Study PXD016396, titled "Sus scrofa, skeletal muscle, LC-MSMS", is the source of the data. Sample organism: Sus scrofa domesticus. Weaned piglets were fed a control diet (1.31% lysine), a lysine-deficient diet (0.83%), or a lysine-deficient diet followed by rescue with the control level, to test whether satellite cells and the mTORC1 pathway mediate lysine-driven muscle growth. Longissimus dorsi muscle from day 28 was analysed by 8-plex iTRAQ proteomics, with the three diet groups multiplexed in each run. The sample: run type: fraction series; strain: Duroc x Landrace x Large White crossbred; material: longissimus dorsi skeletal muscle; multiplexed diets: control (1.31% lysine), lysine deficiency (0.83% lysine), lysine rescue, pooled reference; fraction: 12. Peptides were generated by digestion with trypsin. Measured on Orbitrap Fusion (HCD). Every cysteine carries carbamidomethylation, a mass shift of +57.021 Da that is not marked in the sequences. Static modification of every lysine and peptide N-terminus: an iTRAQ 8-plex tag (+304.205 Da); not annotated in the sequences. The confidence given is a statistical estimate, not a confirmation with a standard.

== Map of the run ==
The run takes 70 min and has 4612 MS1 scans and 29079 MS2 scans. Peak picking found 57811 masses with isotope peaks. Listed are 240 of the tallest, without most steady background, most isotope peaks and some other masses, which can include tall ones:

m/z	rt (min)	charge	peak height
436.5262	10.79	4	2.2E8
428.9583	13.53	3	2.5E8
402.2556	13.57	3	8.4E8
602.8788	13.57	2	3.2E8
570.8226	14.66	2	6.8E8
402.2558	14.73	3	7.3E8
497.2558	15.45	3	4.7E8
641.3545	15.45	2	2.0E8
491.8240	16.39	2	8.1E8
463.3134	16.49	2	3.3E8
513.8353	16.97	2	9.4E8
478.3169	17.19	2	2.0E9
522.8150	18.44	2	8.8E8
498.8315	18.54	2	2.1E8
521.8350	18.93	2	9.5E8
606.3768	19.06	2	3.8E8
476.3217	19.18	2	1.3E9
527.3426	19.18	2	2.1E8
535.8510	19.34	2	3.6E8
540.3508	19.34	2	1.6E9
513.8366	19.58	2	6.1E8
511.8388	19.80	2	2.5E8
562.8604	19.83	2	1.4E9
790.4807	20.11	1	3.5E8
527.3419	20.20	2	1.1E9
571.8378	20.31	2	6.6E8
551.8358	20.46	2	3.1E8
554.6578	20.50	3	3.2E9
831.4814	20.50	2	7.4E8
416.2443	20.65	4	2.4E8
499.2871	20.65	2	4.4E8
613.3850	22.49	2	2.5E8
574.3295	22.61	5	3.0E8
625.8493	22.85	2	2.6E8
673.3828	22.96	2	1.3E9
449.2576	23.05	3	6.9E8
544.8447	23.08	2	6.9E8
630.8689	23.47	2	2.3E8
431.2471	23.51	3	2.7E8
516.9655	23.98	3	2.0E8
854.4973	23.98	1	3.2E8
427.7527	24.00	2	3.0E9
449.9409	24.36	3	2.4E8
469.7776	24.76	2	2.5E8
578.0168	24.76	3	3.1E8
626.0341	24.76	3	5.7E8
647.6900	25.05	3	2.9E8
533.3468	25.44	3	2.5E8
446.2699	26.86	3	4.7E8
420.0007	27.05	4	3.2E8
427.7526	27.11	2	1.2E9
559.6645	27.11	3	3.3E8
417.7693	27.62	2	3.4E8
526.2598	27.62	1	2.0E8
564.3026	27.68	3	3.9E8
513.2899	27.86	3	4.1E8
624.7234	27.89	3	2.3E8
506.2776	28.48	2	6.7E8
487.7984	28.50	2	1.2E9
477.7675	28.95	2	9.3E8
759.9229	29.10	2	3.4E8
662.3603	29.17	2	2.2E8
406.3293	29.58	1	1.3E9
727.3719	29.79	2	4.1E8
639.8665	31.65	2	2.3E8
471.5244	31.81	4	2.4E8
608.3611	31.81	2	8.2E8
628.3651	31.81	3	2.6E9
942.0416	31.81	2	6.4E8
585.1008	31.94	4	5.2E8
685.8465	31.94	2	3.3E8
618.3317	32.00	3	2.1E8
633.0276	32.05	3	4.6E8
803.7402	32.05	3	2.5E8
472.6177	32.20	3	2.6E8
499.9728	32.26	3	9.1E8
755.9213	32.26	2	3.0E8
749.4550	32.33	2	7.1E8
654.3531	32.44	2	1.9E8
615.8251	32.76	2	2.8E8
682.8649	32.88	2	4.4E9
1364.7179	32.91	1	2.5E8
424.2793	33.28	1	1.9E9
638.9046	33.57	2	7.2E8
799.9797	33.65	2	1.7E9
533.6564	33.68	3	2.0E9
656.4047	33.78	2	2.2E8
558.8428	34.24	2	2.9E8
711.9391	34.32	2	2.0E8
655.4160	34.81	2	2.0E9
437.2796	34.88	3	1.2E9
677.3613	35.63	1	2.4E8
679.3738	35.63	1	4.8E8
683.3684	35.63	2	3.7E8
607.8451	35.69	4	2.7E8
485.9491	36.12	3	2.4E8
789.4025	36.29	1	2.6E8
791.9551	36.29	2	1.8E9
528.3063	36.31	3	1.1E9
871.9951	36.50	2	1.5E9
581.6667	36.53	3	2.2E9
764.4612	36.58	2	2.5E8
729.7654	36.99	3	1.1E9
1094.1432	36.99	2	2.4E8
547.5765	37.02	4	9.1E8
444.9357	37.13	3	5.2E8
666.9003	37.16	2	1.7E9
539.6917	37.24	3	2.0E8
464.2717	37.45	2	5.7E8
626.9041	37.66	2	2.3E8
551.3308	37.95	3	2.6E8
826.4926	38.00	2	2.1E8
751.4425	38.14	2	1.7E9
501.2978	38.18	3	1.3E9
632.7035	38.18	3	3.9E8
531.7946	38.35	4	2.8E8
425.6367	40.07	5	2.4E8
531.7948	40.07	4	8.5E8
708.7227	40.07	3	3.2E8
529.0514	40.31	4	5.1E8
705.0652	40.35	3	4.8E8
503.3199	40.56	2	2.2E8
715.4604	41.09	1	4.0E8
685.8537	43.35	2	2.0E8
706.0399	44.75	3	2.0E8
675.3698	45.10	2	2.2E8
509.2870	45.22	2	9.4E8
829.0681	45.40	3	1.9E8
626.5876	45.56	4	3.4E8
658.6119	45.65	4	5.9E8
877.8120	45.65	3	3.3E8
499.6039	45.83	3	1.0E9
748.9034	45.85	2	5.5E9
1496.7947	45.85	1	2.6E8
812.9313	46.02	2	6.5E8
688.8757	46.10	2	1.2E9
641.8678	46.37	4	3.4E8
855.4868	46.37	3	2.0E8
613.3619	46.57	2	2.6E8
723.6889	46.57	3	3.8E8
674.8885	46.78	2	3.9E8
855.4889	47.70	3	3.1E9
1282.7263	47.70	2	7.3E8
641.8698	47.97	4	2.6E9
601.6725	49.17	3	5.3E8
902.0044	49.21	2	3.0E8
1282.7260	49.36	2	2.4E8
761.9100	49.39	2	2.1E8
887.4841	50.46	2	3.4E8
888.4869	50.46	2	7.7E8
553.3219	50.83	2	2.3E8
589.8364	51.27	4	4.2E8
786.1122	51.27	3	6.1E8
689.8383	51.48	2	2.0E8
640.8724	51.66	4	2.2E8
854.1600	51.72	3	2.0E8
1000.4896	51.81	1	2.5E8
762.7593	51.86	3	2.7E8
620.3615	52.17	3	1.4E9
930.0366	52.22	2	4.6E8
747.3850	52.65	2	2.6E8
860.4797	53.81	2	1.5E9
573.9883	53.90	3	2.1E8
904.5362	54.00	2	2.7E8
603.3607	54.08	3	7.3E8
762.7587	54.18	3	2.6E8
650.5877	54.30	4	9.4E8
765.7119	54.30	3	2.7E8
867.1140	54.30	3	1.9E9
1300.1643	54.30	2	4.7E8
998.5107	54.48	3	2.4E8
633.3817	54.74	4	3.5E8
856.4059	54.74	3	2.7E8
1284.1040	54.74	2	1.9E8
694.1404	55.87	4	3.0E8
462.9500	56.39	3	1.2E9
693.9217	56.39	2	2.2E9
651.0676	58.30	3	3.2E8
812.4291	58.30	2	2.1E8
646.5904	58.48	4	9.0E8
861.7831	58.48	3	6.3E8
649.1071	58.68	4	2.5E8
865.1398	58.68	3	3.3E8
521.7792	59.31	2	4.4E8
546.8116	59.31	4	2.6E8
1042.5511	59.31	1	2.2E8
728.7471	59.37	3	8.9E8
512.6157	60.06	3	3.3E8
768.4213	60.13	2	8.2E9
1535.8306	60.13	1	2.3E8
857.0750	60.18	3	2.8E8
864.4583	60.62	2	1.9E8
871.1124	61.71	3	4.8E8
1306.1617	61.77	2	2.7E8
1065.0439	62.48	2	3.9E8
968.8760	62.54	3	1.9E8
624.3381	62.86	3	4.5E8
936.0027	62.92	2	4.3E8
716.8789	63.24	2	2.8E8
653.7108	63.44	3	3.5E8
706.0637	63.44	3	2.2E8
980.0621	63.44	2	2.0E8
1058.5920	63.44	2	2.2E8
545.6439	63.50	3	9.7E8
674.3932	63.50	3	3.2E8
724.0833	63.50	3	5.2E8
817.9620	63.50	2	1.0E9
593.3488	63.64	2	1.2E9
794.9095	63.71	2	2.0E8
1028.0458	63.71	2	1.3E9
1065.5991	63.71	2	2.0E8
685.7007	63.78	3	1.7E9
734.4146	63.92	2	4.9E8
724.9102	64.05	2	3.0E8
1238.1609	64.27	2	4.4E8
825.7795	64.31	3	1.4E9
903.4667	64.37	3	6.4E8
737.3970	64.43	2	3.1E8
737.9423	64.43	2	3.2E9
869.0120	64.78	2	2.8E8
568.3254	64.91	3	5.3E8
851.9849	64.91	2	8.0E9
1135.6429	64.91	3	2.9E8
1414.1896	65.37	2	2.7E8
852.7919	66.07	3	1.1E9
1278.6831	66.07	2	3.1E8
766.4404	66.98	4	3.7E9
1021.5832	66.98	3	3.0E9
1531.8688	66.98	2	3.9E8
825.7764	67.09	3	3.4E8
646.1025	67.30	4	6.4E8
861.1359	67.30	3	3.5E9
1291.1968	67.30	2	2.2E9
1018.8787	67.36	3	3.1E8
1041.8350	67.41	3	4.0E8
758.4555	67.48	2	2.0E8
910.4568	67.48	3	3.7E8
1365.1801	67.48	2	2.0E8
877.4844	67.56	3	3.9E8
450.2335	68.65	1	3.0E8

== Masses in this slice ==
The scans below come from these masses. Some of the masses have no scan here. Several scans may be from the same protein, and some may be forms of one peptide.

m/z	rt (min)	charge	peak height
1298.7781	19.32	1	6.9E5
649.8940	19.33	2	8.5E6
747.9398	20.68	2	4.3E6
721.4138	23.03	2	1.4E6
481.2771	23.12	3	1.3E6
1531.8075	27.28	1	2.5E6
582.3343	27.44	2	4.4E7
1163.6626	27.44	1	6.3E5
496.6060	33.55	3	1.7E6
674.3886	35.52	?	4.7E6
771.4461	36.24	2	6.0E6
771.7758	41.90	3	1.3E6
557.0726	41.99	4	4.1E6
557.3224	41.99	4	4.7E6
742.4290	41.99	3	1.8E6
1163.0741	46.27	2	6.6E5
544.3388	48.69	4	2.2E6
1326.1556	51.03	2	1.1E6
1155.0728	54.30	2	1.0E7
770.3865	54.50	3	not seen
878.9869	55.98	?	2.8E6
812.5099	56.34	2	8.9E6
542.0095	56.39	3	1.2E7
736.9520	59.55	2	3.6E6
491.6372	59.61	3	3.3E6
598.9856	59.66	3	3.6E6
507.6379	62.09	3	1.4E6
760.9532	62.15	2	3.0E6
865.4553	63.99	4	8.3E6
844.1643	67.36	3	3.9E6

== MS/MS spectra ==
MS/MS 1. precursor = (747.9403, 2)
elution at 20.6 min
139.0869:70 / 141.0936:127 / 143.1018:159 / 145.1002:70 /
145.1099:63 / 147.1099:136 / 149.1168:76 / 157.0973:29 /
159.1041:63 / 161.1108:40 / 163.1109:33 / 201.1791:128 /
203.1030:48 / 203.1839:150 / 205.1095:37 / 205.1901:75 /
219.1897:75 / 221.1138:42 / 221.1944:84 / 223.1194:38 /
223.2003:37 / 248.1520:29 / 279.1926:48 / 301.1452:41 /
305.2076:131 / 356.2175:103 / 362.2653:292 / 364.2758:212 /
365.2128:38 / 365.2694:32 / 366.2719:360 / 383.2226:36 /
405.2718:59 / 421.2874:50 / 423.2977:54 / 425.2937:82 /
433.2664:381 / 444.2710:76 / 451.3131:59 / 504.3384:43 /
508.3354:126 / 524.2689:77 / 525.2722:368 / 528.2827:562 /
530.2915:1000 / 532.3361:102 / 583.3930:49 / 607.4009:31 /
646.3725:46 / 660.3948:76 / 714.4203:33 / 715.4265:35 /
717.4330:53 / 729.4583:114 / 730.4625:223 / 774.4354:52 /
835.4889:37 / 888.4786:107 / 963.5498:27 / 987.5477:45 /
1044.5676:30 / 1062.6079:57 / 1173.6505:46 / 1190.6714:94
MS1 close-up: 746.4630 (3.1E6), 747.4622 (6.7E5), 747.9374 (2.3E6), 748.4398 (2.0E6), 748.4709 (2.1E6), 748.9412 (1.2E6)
Peptide matches:
1. GAVGGQRGGK (60%)
Protein: Integrin beta (A0A8D1MTB3), if the peptide is right
Annotation:
- 451.3131: y1
- 508.3354: y2
- 963.5498: y7
- 1062.6079: y8
- 433.2664: b2
- 532.3361: b3
- 646.3725: b5
- 774.4354: b6
- 987.5477: b8
- 1044.5676: b9
- 405.2718: a2
- 504.3384: a3
- 305.2076: cleaved tag

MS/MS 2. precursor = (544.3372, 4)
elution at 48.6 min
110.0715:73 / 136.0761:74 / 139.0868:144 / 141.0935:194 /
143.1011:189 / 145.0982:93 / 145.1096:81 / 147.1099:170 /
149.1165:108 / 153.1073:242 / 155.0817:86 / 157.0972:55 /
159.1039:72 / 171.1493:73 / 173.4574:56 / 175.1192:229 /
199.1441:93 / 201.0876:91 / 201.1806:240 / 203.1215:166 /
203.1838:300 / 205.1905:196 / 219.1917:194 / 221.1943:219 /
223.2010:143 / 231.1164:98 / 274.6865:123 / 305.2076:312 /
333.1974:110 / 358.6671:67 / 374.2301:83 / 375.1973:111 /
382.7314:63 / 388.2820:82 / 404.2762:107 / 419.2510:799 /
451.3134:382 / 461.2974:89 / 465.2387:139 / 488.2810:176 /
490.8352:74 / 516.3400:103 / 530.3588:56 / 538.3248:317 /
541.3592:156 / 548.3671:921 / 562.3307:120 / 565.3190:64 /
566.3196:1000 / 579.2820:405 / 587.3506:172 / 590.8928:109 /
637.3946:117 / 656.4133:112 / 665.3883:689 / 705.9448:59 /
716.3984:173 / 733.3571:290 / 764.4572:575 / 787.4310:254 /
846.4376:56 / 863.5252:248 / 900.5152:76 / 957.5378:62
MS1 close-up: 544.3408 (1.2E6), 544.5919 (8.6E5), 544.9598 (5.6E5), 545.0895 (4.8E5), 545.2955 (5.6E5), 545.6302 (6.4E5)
Peptide matches:
1. NFVVVMVTKPK (99%)
Protein: UV excision repair protein RAD23 (RAD23B, A0A4X1V8Z9)
Annotation:
- 451.3134: y1
- 548.3671: y2
- 274.6865: y2++
- 490.8352: y3++
- 541.3592: y4++
- 590.8928: y5++
- 656.4133: y6++
- 705.9448: y7++
- 419.2510: b1
- 566.3196: b2
- 665.3883: b3
- 764.4572: b4
- 863.5252: b5
- 530.3588: y2-H2O
- 538.3248: a2
- 637.3946: a3
- 171.1493: int. VV-CO
- 199.1441: int. VV
- 203.1215: int. VM-CO
- 231.1164: int. VM
- 305.2076: cleaved tag

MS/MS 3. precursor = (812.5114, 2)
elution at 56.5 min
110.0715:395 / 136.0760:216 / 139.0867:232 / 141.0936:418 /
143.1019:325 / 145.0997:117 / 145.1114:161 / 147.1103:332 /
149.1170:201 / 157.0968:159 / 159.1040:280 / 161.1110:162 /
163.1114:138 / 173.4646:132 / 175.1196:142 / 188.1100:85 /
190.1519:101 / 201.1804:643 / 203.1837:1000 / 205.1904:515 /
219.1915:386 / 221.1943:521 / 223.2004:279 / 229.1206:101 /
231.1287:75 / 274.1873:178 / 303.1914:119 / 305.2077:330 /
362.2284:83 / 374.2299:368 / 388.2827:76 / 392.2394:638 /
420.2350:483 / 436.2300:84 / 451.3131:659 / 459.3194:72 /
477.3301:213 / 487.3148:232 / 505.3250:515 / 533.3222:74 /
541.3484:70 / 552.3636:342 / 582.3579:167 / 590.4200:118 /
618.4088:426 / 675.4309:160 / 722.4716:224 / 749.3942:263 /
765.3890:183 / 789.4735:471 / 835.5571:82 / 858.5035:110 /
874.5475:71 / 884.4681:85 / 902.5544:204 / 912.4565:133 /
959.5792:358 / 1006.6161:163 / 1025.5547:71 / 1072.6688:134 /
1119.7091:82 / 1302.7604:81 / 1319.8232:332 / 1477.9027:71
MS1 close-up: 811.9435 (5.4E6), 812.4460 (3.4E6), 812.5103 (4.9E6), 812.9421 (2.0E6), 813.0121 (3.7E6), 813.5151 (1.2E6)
Peptide matches:
1. SLLGNLGITK (99%)
Protein: Alpha-1-antitrypsin (SERPINA1, P50447)
Annotation:
- 451.3131: y1
- 552.3636: y2
- 722.4716: y4
- 835.5571: y5
- 1006.6161: y7
- 1119.7091: y8
- 392.2394: b1
- 505.3250: b2
- 618.4088: b3
- 675.4309: b4
- 789.4735: b5
- 902.5544: b6
- 959.5792: b7
- 1072.6688: b8
- 487.3148: b2-H2O
- 477.3301: a2
- 590.4200: a3

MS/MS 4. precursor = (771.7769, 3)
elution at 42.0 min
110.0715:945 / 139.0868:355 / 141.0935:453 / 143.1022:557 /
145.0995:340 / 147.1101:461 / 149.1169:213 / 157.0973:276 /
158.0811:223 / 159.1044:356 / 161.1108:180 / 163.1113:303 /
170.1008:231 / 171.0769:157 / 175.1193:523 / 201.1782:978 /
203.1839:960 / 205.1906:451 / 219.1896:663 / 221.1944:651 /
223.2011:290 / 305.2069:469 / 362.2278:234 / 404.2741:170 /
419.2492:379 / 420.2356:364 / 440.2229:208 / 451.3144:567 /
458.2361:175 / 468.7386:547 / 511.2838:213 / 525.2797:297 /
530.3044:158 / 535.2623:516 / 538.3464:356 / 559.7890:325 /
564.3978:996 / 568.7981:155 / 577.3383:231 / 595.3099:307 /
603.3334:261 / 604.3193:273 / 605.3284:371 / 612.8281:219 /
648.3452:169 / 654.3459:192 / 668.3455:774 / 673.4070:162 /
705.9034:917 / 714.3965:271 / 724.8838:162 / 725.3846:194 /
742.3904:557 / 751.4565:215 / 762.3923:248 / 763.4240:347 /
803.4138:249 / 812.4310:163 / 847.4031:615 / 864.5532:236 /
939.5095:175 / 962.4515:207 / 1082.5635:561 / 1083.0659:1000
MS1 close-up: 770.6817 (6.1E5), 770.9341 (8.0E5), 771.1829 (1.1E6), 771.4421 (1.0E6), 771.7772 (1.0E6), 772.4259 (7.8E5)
Peptide matches:
1. NWHHGLSAQILNVKS picked at isotope +1 (99%)
Protein: LIM domain binding 3 (A0A4X1VGZ7)
Annotation:
- 538.3464: y2
- 751.4565: y4
- 864.5532: y5
- 419.2492: b1
- 605.3284: b2
- 742.3904: b3
- 440.2229: b4++
- 468.7386: b5++
- 525.2797: b6++
- 568.7981: b7++
- 604.3193: b8++
- 668.3455: b9++
- 724.8838: b10++
- 559.7890: b7-H2O++
- 595.3099: b8-H2O++
- 577.3383: a2
- 714.3965: a3
- 110.0715: imm H
- 725.3846: b10++ iso1

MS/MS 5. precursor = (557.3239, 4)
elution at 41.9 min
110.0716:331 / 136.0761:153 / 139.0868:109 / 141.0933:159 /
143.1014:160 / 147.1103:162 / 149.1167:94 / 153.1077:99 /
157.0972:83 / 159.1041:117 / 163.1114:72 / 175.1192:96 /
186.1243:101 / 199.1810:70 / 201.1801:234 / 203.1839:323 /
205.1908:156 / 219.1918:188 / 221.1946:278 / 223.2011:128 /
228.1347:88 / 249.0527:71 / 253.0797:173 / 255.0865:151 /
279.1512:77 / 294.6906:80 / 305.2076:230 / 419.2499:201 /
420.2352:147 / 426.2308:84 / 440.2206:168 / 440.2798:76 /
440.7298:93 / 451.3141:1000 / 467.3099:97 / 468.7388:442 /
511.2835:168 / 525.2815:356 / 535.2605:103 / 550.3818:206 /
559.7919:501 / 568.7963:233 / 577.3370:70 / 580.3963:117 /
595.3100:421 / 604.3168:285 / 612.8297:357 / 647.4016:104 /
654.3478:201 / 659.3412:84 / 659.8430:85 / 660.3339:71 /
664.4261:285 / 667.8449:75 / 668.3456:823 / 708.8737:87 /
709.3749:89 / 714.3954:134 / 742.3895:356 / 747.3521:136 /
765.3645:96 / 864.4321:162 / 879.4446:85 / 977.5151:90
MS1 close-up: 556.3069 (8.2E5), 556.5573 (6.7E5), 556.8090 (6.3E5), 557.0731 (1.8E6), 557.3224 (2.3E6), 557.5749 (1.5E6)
Peptide matches:
1. NWHHGLSAQILNVK picked at isotope +1 (99%)
Protein: LIM domain binding 3 (A0A4X1VGZ7)
Annotation:
- 451.3141: y1
- 550.3818: y2
- 664.4261: y3
- 419.2499: b1
- 742.3895: b3
- 879.4446: b4
- 440.2206: b4++
- 468.7388: b5++
- 525.2815: b6++
- 568.7963: b7++
- 604.3168: b8++
- 668.3456: b9++
- 647.4016: y3-NH3
- 559.7919: b7-H2O++
- 595.3100: b8-H2O++
- 659.3412: b9-H2O++
- 659.8430: b9-NH3++
- 577.3370: a2
- 714.3954: a3
- 228.1347: int. LN
- 110.0716: imm H

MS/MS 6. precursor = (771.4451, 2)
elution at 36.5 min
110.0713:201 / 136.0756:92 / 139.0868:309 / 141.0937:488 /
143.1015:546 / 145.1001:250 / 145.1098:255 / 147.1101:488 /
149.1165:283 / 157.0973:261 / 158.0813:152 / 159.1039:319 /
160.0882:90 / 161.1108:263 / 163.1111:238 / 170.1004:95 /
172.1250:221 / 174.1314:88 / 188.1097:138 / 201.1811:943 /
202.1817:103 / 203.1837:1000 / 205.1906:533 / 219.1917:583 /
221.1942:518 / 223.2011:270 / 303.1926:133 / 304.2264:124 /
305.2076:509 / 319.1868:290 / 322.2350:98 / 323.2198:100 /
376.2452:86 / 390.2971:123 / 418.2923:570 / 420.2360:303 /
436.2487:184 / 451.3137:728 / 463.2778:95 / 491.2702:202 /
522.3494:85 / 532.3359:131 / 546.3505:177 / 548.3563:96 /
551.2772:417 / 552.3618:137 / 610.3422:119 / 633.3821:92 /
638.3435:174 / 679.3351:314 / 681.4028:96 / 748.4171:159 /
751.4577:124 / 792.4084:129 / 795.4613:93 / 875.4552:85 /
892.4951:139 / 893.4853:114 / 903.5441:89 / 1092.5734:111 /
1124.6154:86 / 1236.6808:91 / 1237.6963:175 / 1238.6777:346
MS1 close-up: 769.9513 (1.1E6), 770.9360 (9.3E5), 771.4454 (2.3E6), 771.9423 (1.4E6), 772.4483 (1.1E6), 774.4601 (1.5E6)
Peptide matches:
1. LQQAM(ox)QAK (35%)
2. DAFPVAGQK picked at isotope +1 (15%)
The evidence is split between these peptides.
Annotation (first sequence):
- 451.3137: y1
- 522.3494: y2
- 418.2923: b1
- 546.3505: b2
- 633.3821: y3-NH3
- 875.4552: b5-NH3
- 390.2971: a1
- 305.2076: cleaved tag

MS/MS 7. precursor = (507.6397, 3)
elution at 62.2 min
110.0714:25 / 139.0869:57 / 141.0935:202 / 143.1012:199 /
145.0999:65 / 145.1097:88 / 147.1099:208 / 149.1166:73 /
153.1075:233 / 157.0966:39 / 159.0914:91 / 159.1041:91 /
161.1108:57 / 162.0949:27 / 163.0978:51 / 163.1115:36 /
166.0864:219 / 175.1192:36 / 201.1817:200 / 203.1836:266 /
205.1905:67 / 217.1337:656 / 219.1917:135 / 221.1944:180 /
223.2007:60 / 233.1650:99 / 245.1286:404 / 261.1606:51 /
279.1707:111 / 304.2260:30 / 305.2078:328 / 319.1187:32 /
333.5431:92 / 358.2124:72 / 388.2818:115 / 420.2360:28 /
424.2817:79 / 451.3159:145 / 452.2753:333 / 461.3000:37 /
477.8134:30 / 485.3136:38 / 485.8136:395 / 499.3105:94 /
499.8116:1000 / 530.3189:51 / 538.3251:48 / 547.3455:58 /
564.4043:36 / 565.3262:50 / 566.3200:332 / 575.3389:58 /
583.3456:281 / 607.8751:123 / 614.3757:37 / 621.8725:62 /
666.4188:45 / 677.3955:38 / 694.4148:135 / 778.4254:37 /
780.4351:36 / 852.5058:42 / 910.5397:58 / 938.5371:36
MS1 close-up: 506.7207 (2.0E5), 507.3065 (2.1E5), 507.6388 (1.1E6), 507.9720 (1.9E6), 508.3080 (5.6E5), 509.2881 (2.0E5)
Peptide matches:
1. FNKPFLF (95%)
Protein: Alpha-1-antitrypsin (SERPINA1, P50447)
Annotation:
- 166.0864: y1
- 279.1707: y2
- 452.2753: b1
- 566.3200: b2
- 499.8116: b3++
- 621.8725: b5++
- 261.1606: y2-H2O
- 424.2817: a1
- 538.3251: a2
- 358.2124: int. PFL

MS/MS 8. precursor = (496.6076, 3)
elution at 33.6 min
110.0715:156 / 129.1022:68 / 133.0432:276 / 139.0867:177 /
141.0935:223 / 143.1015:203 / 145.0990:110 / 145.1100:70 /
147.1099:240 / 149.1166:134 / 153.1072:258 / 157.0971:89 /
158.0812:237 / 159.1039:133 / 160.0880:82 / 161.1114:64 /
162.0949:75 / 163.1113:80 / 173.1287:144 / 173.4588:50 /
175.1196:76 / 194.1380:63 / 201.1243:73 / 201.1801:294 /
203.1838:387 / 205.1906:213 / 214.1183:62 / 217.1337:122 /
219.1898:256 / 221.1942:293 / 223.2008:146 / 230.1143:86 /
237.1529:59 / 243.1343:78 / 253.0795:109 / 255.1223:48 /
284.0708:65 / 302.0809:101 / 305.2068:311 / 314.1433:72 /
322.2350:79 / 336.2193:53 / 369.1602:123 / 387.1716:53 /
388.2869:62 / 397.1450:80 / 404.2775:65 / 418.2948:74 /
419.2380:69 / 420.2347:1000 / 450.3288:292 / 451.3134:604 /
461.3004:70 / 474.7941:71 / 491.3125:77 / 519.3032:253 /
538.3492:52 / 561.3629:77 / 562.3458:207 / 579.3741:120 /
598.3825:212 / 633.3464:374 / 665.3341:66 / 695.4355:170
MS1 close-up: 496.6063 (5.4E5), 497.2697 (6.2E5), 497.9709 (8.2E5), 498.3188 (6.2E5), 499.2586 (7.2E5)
Peptide matches:
1. DVNCPFK (99%)
Protein: RNA transcription, translation and transport factor protein (RTRAF, A0A4X1W7W9)
Annotation:
- 451.3134: y1
- 598.3825: y2
- 695.4355: y3
- 420.2347: b1
- 519.3032: b2
- 633.3464: b3
- 491.3125: a2
- 133.0432: imm C(cam)

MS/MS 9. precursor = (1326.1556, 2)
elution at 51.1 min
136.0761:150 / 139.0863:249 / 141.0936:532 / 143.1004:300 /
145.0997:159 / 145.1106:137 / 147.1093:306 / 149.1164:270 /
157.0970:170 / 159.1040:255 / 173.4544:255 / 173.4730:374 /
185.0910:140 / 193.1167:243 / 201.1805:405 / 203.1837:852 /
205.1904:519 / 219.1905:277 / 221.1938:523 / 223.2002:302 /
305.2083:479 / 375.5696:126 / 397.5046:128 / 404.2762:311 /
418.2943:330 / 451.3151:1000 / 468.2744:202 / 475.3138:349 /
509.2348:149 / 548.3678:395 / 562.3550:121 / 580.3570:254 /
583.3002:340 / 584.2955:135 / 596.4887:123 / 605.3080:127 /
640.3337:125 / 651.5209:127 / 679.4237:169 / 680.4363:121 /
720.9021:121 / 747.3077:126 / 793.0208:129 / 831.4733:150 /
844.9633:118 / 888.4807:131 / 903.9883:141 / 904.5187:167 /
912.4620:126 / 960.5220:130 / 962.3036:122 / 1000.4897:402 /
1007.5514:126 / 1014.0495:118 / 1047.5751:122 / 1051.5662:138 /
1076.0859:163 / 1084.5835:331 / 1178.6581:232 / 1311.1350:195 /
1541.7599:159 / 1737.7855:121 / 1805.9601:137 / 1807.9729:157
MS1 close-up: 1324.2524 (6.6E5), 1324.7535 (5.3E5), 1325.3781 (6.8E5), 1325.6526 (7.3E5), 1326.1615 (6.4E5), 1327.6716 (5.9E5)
Peptide matches: no confident match

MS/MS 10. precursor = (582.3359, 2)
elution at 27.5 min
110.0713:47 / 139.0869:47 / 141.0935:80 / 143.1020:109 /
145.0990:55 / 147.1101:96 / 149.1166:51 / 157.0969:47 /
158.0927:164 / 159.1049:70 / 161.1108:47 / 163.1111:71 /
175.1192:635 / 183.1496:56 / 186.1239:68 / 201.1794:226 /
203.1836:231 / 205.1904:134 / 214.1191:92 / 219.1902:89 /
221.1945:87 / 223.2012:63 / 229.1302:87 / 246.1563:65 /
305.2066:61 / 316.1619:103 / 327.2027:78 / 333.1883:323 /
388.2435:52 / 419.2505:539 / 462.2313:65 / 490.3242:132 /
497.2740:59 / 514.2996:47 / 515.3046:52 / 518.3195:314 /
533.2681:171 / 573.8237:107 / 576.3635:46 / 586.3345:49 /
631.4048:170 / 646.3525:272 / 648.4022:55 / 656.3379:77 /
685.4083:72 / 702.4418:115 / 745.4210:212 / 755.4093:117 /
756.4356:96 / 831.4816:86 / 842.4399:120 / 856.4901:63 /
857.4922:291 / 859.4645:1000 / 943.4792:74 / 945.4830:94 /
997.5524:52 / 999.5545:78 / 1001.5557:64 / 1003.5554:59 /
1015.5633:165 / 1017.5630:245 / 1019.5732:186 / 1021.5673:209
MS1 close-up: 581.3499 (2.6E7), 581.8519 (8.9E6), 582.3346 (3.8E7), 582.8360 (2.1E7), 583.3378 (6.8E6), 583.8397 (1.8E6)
Peptide matches:
1. NVLAESAR (99%)
Protein: DJ-1/PfpI domain-containing protein (A0A8D0VPR7)
Annotation:
- 175.1192: y1
- 246.1563: y2
- 333.1883: y3
- 462.2313: y4
- 533.2681: y5
- 646.3525: y6
- 745.4210: y7
- 518.3195: b2
- 631.4048: b3
- 702.4418: b4
- 831.4816: b5
- 158.0927: y1-NH3
- 229.1302: y2-NH3
- 316.1619: y3-NH3
- 490.3242: a2
- 573.8237: precursor-NH3++

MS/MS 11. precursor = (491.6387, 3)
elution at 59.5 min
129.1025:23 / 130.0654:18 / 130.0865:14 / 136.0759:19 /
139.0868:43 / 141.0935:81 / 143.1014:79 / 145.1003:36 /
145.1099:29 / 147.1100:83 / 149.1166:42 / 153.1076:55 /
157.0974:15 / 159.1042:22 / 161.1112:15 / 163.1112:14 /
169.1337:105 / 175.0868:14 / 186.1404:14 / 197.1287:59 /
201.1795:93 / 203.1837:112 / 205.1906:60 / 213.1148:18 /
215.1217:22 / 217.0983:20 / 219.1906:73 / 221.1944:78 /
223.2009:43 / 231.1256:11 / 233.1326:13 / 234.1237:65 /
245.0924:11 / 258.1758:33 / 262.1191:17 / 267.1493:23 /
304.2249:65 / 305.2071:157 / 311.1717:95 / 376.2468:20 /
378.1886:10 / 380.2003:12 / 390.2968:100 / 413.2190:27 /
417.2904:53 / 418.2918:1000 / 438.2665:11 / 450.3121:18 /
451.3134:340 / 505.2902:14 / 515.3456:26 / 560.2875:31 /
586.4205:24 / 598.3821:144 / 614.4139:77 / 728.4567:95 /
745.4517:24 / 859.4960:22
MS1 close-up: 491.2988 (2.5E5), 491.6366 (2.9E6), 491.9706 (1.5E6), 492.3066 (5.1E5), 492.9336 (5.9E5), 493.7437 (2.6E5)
Peptide matches:
1. LPVNFFK (99%)
Protein: mRNA(cytosine(6666)) deaminase (APOBEC2, A0A8D0XF77)
Annotation:
- 451.3134: y1
- 598.3821: y2
- 745.4517: y3
- 859.4960: y4
- 418.2918: b1
- 515.3456: b2
- 614.4139: b3
- 728.4567: b4
- 390.2968: a1
- 586.4205: a3
- 169.1337: int. PV-CO
- 197.1287: int. PV
- 234.1237: int. NF-CO
- 262.1191: int. NF
- 311.1717: int. PVN

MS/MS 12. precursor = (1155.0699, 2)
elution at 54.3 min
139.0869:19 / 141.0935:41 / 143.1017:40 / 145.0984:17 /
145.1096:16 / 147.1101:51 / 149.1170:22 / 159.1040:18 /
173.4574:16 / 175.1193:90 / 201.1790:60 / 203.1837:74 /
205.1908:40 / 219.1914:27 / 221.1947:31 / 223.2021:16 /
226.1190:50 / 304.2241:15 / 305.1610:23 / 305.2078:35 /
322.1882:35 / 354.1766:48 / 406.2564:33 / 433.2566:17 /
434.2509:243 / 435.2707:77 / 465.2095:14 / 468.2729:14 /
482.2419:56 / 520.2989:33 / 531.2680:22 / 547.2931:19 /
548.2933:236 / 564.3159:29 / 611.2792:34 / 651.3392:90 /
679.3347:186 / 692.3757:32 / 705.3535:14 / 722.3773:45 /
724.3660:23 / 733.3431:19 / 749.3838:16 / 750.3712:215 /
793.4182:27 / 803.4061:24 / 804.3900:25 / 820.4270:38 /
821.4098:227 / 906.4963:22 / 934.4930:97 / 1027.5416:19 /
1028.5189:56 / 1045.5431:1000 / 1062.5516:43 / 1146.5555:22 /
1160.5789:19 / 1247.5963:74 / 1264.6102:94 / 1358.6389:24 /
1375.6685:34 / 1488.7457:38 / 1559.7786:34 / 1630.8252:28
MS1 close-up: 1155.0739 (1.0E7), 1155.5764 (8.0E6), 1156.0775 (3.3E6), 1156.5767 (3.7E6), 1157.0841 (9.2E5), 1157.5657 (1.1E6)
Peptide matches:
1. ENMAALQSDPQQQELFR (99%)
Protein: Very long-chain specific acyl-CoA dehydrogenase, mitochondrial (ACADVL, A0A0B8RTA8)
Annotation:
- 175.1193: y1
- 322.1882: y2
- 435.2707: y3
- 564.3159: y4
- 692.3757: y5
- 820.4270: y6
- 1045.5431: y8
- 1160.5789: y9
- 1247.5963: y10
- 1375.6685: y11
- 1488.7457: y12
- 1559.7786: y13
- 1630.8252: y14
- 434.2509: b1
- 548.2933: b2
- 679.3347: b3
- 750.3712: b4
- 821.4098: b5
- 934.4930: b6
- 1062.5516: b7
- 1264.6102: b9
- 305.1610: y2-NH3
- 547.2931: y4-NH3
- 1027.5416: y8-H2O
- 1028.5189: y8-NH3
- 1358.6389: y11-NH3
- 531.2680: b2-NH3
- 733.3431: b4-NH3
- 803.4061: b5-H2O
- 804.3900: b5-NH3
- 406.2564: a1
- 520.2989: a2
- 651.3392: a3
- 722.3773: a4
- 793.4182: a5
- 906.4963: a6
- 1146.5555: precursor-NH3++
- 226.1190: int. PQ
- 354.1766: int. PQQ
- 611.2792: int. PQQQE
- 724.3660: int. PQQQEL

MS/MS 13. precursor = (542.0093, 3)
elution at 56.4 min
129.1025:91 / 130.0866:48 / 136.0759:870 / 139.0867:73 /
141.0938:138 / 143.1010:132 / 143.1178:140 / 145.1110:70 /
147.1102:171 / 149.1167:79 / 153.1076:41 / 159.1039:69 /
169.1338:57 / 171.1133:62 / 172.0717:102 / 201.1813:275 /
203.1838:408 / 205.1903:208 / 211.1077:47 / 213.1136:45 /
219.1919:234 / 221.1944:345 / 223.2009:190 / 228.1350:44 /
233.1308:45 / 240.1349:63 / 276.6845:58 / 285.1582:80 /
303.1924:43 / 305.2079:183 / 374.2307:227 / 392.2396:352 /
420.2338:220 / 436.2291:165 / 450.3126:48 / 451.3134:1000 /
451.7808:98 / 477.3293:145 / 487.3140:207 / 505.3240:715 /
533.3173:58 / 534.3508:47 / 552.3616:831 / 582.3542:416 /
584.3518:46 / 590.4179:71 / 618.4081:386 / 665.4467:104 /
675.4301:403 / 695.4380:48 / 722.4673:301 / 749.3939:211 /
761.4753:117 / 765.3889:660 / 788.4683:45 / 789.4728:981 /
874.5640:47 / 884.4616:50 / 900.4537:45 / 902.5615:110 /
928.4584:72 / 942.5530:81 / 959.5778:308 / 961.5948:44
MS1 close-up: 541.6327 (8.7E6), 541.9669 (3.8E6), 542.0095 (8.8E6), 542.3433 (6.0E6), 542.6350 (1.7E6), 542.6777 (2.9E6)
The same neutral mass as scan 3, at another charge and at about the same time. Shared peaks include scan 3's b3, b4, b5, b6, b7, y1, y2 and y4.
Peptide matches:
1. SLLGNLGITK (99%)
Protein: Alpha-1-antitrypsin (SERPINA1, P50447)
Annotation:
- 451.3134: y1
- 552.3616: y2
- 276.6845: y2++
- 665.4467: y3
- 722.4673: y4
- 392.2396: b1
- 505.3240: b2
- 618.4081: b3
- 675.4301: b4
- 789.4728: b5
- 902.5615: b6
- 959.5778: b7
- 534.3508: y2-H2O
- 487.3140: b2-H2O
- 942.5530: b7-NH3
- 477.3293: a2
- 590.4179: a3
- 761.4753: a5
- 874.5640: a6
- 143.1178: int. LG-CO
- 171.1133: int. LG
- 172.0717: int. GN
- 228.1350: int. NL
- 305.2079: cleaved tag

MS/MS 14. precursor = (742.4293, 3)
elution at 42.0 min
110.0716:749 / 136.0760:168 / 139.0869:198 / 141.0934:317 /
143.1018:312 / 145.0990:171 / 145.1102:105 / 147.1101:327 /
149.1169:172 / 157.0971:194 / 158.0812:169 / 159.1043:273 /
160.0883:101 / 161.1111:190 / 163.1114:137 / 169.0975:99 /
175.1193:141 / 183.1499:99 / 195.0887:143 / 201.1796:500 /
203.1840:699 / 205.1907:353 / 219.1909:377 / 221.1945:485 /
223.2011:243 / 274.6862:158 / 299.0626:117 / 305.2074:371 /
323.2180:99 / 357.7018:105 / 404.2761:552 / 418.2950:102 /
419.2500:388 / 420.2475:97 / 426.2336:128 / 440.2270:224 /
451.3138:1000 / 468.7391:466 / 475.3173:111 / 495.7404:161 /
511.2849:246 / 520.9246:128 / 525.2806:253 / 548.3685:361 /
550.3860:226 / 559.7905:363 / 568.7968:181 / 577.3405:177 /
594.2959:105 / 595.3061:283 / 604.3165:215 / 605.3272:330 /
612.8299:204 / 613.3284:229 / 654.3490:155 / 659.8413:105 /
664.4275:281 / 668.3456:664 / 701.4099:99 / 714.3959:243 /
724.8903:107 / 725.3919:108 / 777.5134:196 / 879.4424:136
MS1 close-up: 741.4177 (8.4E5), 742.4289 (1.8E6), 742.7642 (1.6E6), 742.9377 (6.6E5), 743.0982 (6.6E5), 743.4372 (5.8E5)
Peptide matches:
1. NWHHGLSAQILNVK (99%)
Protein: LIM domain binding 3 (A0A4X1VGZ7)
Annotation:
- 451.3138: y1
- 550.3860: y2
- 664.4275: y3
- 777.5134: y4
- 419.2500: b1
- 605.3272: b2
- 879.4424: b4
- 440.2270: b4++
- 468.7391: b5++
- 525.2806: b6++
- 568.7968: b7++
- 604.3165: b8++
- 668.3456: b9++
- 724.8903: b10++
- 559.7905: b7-H2O++
- 595.3061: b8-H2O++
- 659.8413: b9-NH3++
- 577.3405: a2
- 714.3959: a3
- 195.0887: int. HG
- 110.0716: imm H
- 725.3919: b10++ iso1

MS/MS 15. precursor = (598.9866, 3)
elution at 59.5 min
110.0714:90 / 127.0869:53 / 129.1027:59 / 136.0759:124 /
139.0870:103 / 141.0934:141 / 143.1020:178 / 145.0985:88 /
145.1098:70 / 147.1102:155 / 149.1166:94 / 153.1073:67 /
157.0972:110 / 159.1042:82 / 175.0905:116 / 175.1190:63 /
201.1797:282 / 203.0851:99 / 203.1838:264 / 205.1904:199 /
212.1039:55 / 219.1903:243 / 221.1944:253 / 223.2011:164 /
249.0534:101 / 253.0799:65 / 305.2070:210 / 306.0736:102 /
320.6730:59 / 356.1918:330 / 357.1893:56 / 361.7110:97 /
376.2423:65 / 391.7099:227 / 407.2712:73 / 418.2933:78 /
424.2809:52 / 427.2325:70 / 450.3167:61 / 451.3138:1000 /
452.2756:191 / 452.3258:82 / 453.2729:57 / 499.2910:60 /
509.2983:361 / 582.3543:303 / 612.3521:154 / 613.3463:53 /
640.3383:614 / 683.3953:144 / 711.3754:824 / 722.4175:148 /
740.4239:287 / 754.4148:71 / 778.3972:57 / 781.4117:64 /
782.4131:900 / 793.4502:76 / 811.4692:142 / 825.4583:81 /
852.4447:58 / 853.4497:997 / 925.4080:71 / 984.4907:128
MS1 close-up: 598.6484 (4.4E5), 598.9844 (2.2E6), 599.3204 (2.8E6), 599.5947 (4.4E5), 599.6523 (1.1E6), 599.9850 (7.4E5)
Peptide matches:
1. FGMAAAMAGTMK (99%)
Protein: Very long-chain specific acyl-CoA dehydrogenase, mitochondrial (ACADVL, A0A0B8RTA8)
Annotation:
- 451.3138: y1
- 582.3543: y2
- 683.3953: y3
- 740.4239: y4
- 452.2756: b1
- 509.2983: b2
- 640.3383: b3
- 711.3754: b4
- 782.4131: b5
- 853.4497: b6
- 984.4907: b7
- 722.4175: y4-H2O
- 361.7110: y4-H2O++
- 793.4502: y5-H2O
- 424.2809: a1
- 754.4148: a5
- 825.4583: a6
- 175.0905: int. MA-CO
- 203.0851: int. MA

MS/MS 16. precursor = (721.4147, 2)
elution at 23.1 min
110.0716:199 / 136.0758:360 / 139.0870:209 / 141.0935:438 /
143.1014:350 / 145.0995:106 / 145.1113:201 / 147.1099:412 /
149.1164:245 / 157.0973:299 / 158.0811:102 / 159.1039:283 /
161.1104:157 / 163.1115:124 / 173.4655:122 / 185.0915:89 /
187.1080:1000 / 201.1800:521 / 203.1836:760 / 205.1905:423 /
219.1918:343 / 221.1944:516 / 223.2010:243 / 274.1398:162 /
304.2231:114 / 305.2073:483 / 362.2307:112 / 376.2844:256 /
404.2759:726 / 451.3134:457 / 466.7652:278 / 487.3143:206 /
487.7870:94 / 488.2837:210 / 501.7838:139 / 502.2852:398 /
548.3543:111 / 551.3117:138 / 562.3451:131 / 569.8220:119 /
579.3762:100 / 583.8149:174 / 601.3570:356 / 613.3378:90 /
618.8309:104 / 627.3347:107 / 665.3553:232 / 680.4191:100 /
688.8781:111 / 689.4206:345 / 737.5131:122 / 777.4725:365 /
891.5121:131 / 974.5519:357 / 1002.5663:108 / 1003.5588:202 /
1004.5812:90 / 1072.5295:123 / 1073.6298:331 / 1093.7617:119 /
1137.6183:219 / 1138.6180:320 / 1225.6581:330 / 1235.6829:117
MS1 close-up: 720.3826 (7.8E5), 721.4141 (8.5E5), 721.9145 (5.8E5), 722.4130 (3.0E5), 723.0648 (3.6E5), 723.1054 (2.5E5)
Peptide matches:
1. VM(ox)NPTQK (99%)
Protein: Alpha-1-antitrypsin (SERPINA1, P50447)
Annotation:
- 451.3134: y1
- 579.3762: y2
- 680.4191: y3
- 777.4725: y4
- 891.5121: y5
- 404.2759: b1
- 551.3117: b2
- 665.3553: b3
- 562.3451: y2-NH3
- 974.5519: y6-CH4SO
- 487.3143: b2-CH4SO
- 601.3570: b3-CH4SO
- 376.2844: a1
- 305.2073: cleaved tag

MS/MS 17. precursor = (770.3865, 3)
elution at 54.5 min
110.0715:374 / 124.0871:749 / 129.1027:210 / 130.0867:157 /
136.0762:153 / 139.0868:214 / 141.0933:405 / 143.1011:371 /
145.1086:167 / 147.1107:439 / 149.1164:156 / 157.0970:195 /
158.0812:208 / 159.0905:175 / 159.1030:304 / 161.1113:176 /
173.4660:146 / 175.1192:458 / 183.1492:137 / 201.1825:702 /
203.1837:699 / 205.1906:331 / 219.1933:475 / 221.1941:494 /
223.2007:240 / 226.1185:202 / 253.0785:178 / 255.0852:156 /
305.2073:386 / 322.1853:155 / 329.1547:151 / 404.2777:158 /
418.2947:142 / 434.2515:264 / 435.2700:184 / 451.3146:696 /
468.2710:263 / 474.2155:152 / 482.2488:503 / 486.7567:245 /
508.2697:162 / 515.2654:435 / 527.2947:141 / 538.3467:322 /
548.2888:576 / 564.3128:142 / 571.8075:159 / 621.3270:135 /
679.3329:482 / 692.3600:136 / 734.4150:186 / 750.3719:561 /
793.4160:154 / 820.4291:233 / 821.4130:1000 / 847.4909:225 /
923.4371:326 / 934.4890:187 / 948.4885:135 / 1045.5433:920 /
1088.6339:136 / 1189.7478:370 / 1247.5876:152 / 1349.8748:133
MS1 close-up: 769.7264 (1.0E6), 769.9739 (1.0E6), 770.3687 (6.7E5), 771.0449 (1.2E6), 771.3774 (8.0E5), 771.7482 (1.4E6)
Same neutral mass as scan 12, in a different charge state and at about the same time. Recurring here: scan 12's y1, y2, y3, y4, y5, y6, y8 and y10.
Peptide matches:
1. ENMAALQSDPQQQELFR (99%)
Protein: Very long-chain specific acyl-CoA dehydrogenase, mitochondrial (ACADVL, A0A0B8RTA8)
Annotation:
- 175.1192: y1
- 322.1853: y2
- 435.2700: y3
- 564.3128: y4
- 692.3600: y5
- 820.4291: y6
- 948.4885: y7
- 1045.5433: y8
- 1247.5876: y10
- 434.2515: b1
- 548.2888: b2
- 679.3329: b3
- 750.3719: b4
- 821.4130: b5
- 934.4890: b6
- 793.4160: a5

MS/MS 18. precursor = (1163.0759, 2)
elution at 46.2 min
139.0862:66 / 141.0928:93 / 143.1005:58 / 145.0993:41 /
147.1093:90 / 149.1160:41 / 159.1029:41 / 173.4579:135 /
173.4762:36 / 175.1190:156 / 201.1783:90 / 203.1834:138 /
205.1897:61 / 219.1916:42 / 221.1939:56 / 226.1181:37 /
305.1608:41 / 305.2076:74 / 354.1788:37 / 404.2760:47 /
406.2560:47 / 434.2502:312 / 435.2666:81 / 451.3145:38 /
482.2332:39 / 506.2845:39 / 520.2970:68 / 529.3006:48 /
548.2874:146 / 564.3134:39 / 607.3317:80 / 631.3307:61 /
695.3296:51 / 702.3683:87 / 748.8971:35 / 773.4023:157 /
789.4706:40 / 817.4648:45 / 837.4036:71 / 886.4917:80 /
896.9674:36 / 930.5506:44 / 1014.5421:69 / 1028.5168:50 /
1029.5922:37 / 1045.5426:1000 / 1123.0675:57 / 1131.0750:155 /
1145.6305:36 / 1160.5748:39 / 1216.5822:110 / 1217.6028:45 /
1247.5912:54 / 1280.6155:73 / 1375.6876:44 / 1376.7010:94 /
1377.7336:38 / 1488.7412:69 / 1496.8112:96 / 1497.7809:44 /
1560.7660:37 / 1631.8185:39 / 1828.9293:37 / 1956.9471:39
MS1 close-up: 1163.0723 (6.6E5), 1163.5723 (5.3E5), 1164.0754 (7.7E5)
Against scan 17, this peptide measures about 16.00 Da heavier. The peaks in common include scan 17's b1, b2, y1, y3, y4, y8 and y10. Moved by the same mass: scan 17's b3 to 695.3296, b5 to 837.4036.
Peptide matches:
1. ENM(ox)AALQSDPQQQELFR (99%)
Protein: Very long-chain specific acyl-CoA dehydrogenase, mitochondrial (ACADVL, A0A0B8RTA8)
Annotation:
- 175.1190: y1
- 435.2666: y3
- 564.3134: y4
- 1045.5426: y8
- 1160.5748: y9
- 1247.5912: y10
- 1488.7412: y12
- 434.2502: b1
- 548.2874: b2
- 695.3296: b3
- 837.4036: b5
- 1280.6155: b9
- 305.1608: y2-NH3
- 1028.5168: y8-NH3
- 631.3307: b3-CH4SO
- 702.3683: b4-CH4SO
- 773.4023: b5-CH4SO
- 886.4917: b6-CH4SO
- 1014.5421: b7-CH4SO
- 406.2560: a1
- 520.2970: a2
- 1131.0750: precursor-CH4SO++
- 226.1181: int. PQ
- 354.1788: int. PQQ
- 482.2332: int. PQQQ

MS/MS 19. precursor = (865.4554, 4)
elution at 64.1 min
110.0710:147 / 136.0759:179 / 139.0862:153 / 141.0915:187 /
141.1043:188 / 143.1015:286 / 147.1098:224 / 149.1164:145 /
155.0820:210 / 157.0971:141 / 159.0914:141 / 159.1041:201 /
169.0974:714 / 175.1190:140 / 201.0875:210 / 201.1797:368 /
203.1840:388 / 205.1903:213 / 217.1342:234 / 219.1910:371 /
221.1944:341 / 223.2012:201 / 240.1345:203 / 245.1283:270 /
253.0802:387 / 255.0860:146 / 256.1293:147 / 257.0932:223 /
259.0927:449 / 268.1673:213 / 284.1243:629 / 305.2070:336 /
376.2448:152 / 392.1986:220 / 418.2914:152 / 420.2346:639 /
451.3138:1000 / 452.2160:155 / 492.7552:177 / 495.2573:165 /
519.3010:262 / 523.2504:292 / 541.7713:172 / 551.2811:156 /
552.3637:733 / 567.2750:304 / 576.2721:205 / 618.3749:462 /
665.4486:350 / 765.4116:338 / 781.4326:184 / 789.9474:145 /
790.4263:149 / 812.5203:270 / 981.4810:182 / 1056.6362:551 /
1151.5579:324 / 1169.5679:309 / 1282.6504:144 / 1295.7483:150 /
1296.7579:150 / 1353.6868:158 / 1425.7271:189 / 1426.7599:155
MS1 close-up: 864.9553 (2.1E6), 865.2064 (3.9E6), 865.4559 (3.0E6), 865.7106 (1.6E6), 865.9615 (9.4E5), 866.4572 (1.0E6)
Peptide matches: no confident match

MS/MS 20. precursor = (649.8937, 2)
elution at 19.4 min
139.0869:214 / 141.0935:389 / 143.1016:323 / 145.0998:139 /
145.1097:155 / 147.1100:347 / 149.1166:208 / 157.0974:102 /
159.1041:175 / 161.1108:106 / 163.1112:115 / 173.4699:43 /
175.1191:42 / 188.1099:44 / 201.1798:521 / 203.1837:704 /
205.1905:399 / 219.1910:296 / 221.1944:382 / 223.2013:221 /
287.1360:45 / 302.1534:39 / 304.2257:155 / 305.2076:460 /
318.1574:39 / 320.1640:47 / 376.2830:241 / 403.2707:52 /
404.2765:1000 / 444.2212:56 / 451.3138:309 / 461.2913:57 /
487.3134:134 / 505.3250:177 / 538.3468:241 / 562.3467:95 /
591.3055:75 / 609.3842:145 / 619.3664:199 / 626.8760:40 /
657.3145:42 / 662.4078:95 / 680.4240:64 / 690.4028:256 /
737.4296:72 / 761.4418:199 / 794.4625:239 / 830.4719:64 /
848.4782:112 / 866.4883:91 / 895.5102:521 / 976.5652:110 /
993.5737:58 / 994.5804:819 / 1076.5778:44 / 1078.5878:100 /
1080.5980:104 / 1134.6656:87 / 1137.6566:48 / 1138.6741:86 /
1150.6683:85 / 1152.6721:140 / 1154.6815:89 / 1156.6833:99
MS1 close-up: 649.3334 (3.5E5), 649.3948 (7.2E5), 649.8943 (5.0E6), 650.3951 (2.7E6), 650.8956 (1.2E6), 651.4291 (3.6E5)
Peptide matches:
1. VTGGAASK (99%)
Protein: Large ribosomal subunit protein uL29 (RPL35, Q29361)
Annotation:
- 451.3138: y1
- 538.3468: y2
- 609.3842: y3
- 680.4240: y4
- 794.4625: y6
- 895.5102: y7
- 404.2765: b1
- 505.3250: b2
- 562.3467: b3
- 619.3664: b4
- 690.4028: b5
- 761.4418: b6
- 848.4782: b7
- 662.4078: y4-H2O
- 487.3134: b2-H2O
- 376.2830: a1

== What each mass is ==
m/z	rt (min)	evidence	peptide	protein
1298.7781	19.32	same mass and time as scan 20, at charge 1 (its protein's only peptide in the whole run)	VTGGAASK	RPL35 (rests on one peptide)
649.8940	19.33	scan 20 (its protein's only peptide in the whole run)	VTGGAASK	RPL35 (rests on one peptide)
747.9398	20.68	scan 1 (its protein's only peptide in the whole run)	GAVGGQRGGK (uncertain)	Integrin beta (A0A8D1MTB3), if the peptide is right (rests on one peptide)
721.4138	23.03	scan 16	VM(ox)NPTQK	SERPINA1
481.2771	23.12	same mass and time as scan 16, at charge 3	VM(ox)NPTQK	SERPINA1
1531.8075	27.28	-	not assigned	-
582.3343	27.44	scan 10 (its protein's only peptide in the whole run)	NVLAESAR	DJ-1/PfpI domain-containing protein (A0A8D0VPR7) (rests on one peptide)
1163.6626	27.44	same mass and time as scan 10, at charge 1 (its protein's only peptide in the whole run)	NVLAESAR	DJ-1/PfpI domain-containing protein (A0A8D0VPR7) (rests on one peptide)
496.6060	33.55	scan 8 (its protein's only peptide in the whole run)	DVNCPFK	RTRAF (rests on one peptide)
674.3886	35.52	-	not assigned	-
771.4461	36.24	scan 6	LQQAM(ox)QAK (only a guess)	-
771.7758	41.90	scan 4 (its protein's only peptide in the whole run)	NWHHGLSAQILNVKS picked at isotope +1	LIM domain binding 3 (A0A4X1VGZ7) (rests on one peptide)
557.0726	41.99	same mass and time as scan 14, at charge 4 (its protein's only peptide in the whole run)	NWHHGLSAQILNVK	LIM domain binding 3 (A0A4X1VGZ7) (rests on one peptide)
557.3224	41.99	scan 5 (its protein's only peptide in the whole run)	NWHHGLSAQILNVK picked at isotope +1	LIM domain binding 3 (A0A4X1VGZ7) (rests on one peptide)
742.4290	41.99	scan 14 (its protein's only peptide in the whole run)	NWHHGLSAQILNVK	LIM domain binding 3 (A0A4X1VGZ7) (rests on one peptide)
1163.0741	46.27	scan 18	ENM(ox)AALQSDPQQQELFR	ACADVL
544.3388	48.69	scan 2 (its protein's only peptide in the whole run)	NFVVVMVTKPK	RAD23B (rests on one peptide)
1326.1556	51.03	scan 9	not assigned	-
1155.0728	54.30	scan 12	ENMAALQSDPQQQELFR	ACADVL
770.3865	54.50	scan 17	ENMAALQSDPQQQELFR	ACADVL
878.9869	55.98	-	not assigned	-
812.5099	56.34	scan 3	SLLGNLGITK	SERPINA1
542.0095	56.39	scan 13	SLLGNLGITK	SERPINA1
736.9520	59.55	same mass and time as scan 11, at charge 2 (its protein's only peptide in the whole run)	LPVNFFK	APOBEC2 (rests on one peptide)
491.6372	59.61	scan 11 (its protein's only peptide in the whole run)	LPVNFFK	APOBEC2 (rests on one peptide)
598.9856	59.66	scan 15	FGMAAAMAGTMK	ACADVL
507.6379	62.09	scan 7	FNKPFLF	SERPINA1
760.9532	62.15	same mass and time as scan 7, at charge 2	FNKPFLF	SERPINA1
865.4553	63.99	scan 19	not assigned	-
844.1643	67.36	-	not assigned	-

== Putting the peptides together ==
- Scans 3, 7, 13 and 16: 3 peptides of Alpha-1-antitrypsin (SERPINA1, P50447). These scans cover residues 328-337, 393-399 and 415-421 of its 421 residues.
- Scans 4, 5 and 14: 2 peptides of LIM domain binding 3 (A0A4X1VGZ7). These scans cover residues 274-288 of its 288 residues.
- Scans 12, 15, 17 and 18: 2 peptides of Very long-chain specific acyl-CoA dehydrogenase, mitochondrial (ACADVL, A0A0B8RTA8). These scans cover residues 339-350 and 613-629 of its 652 residues.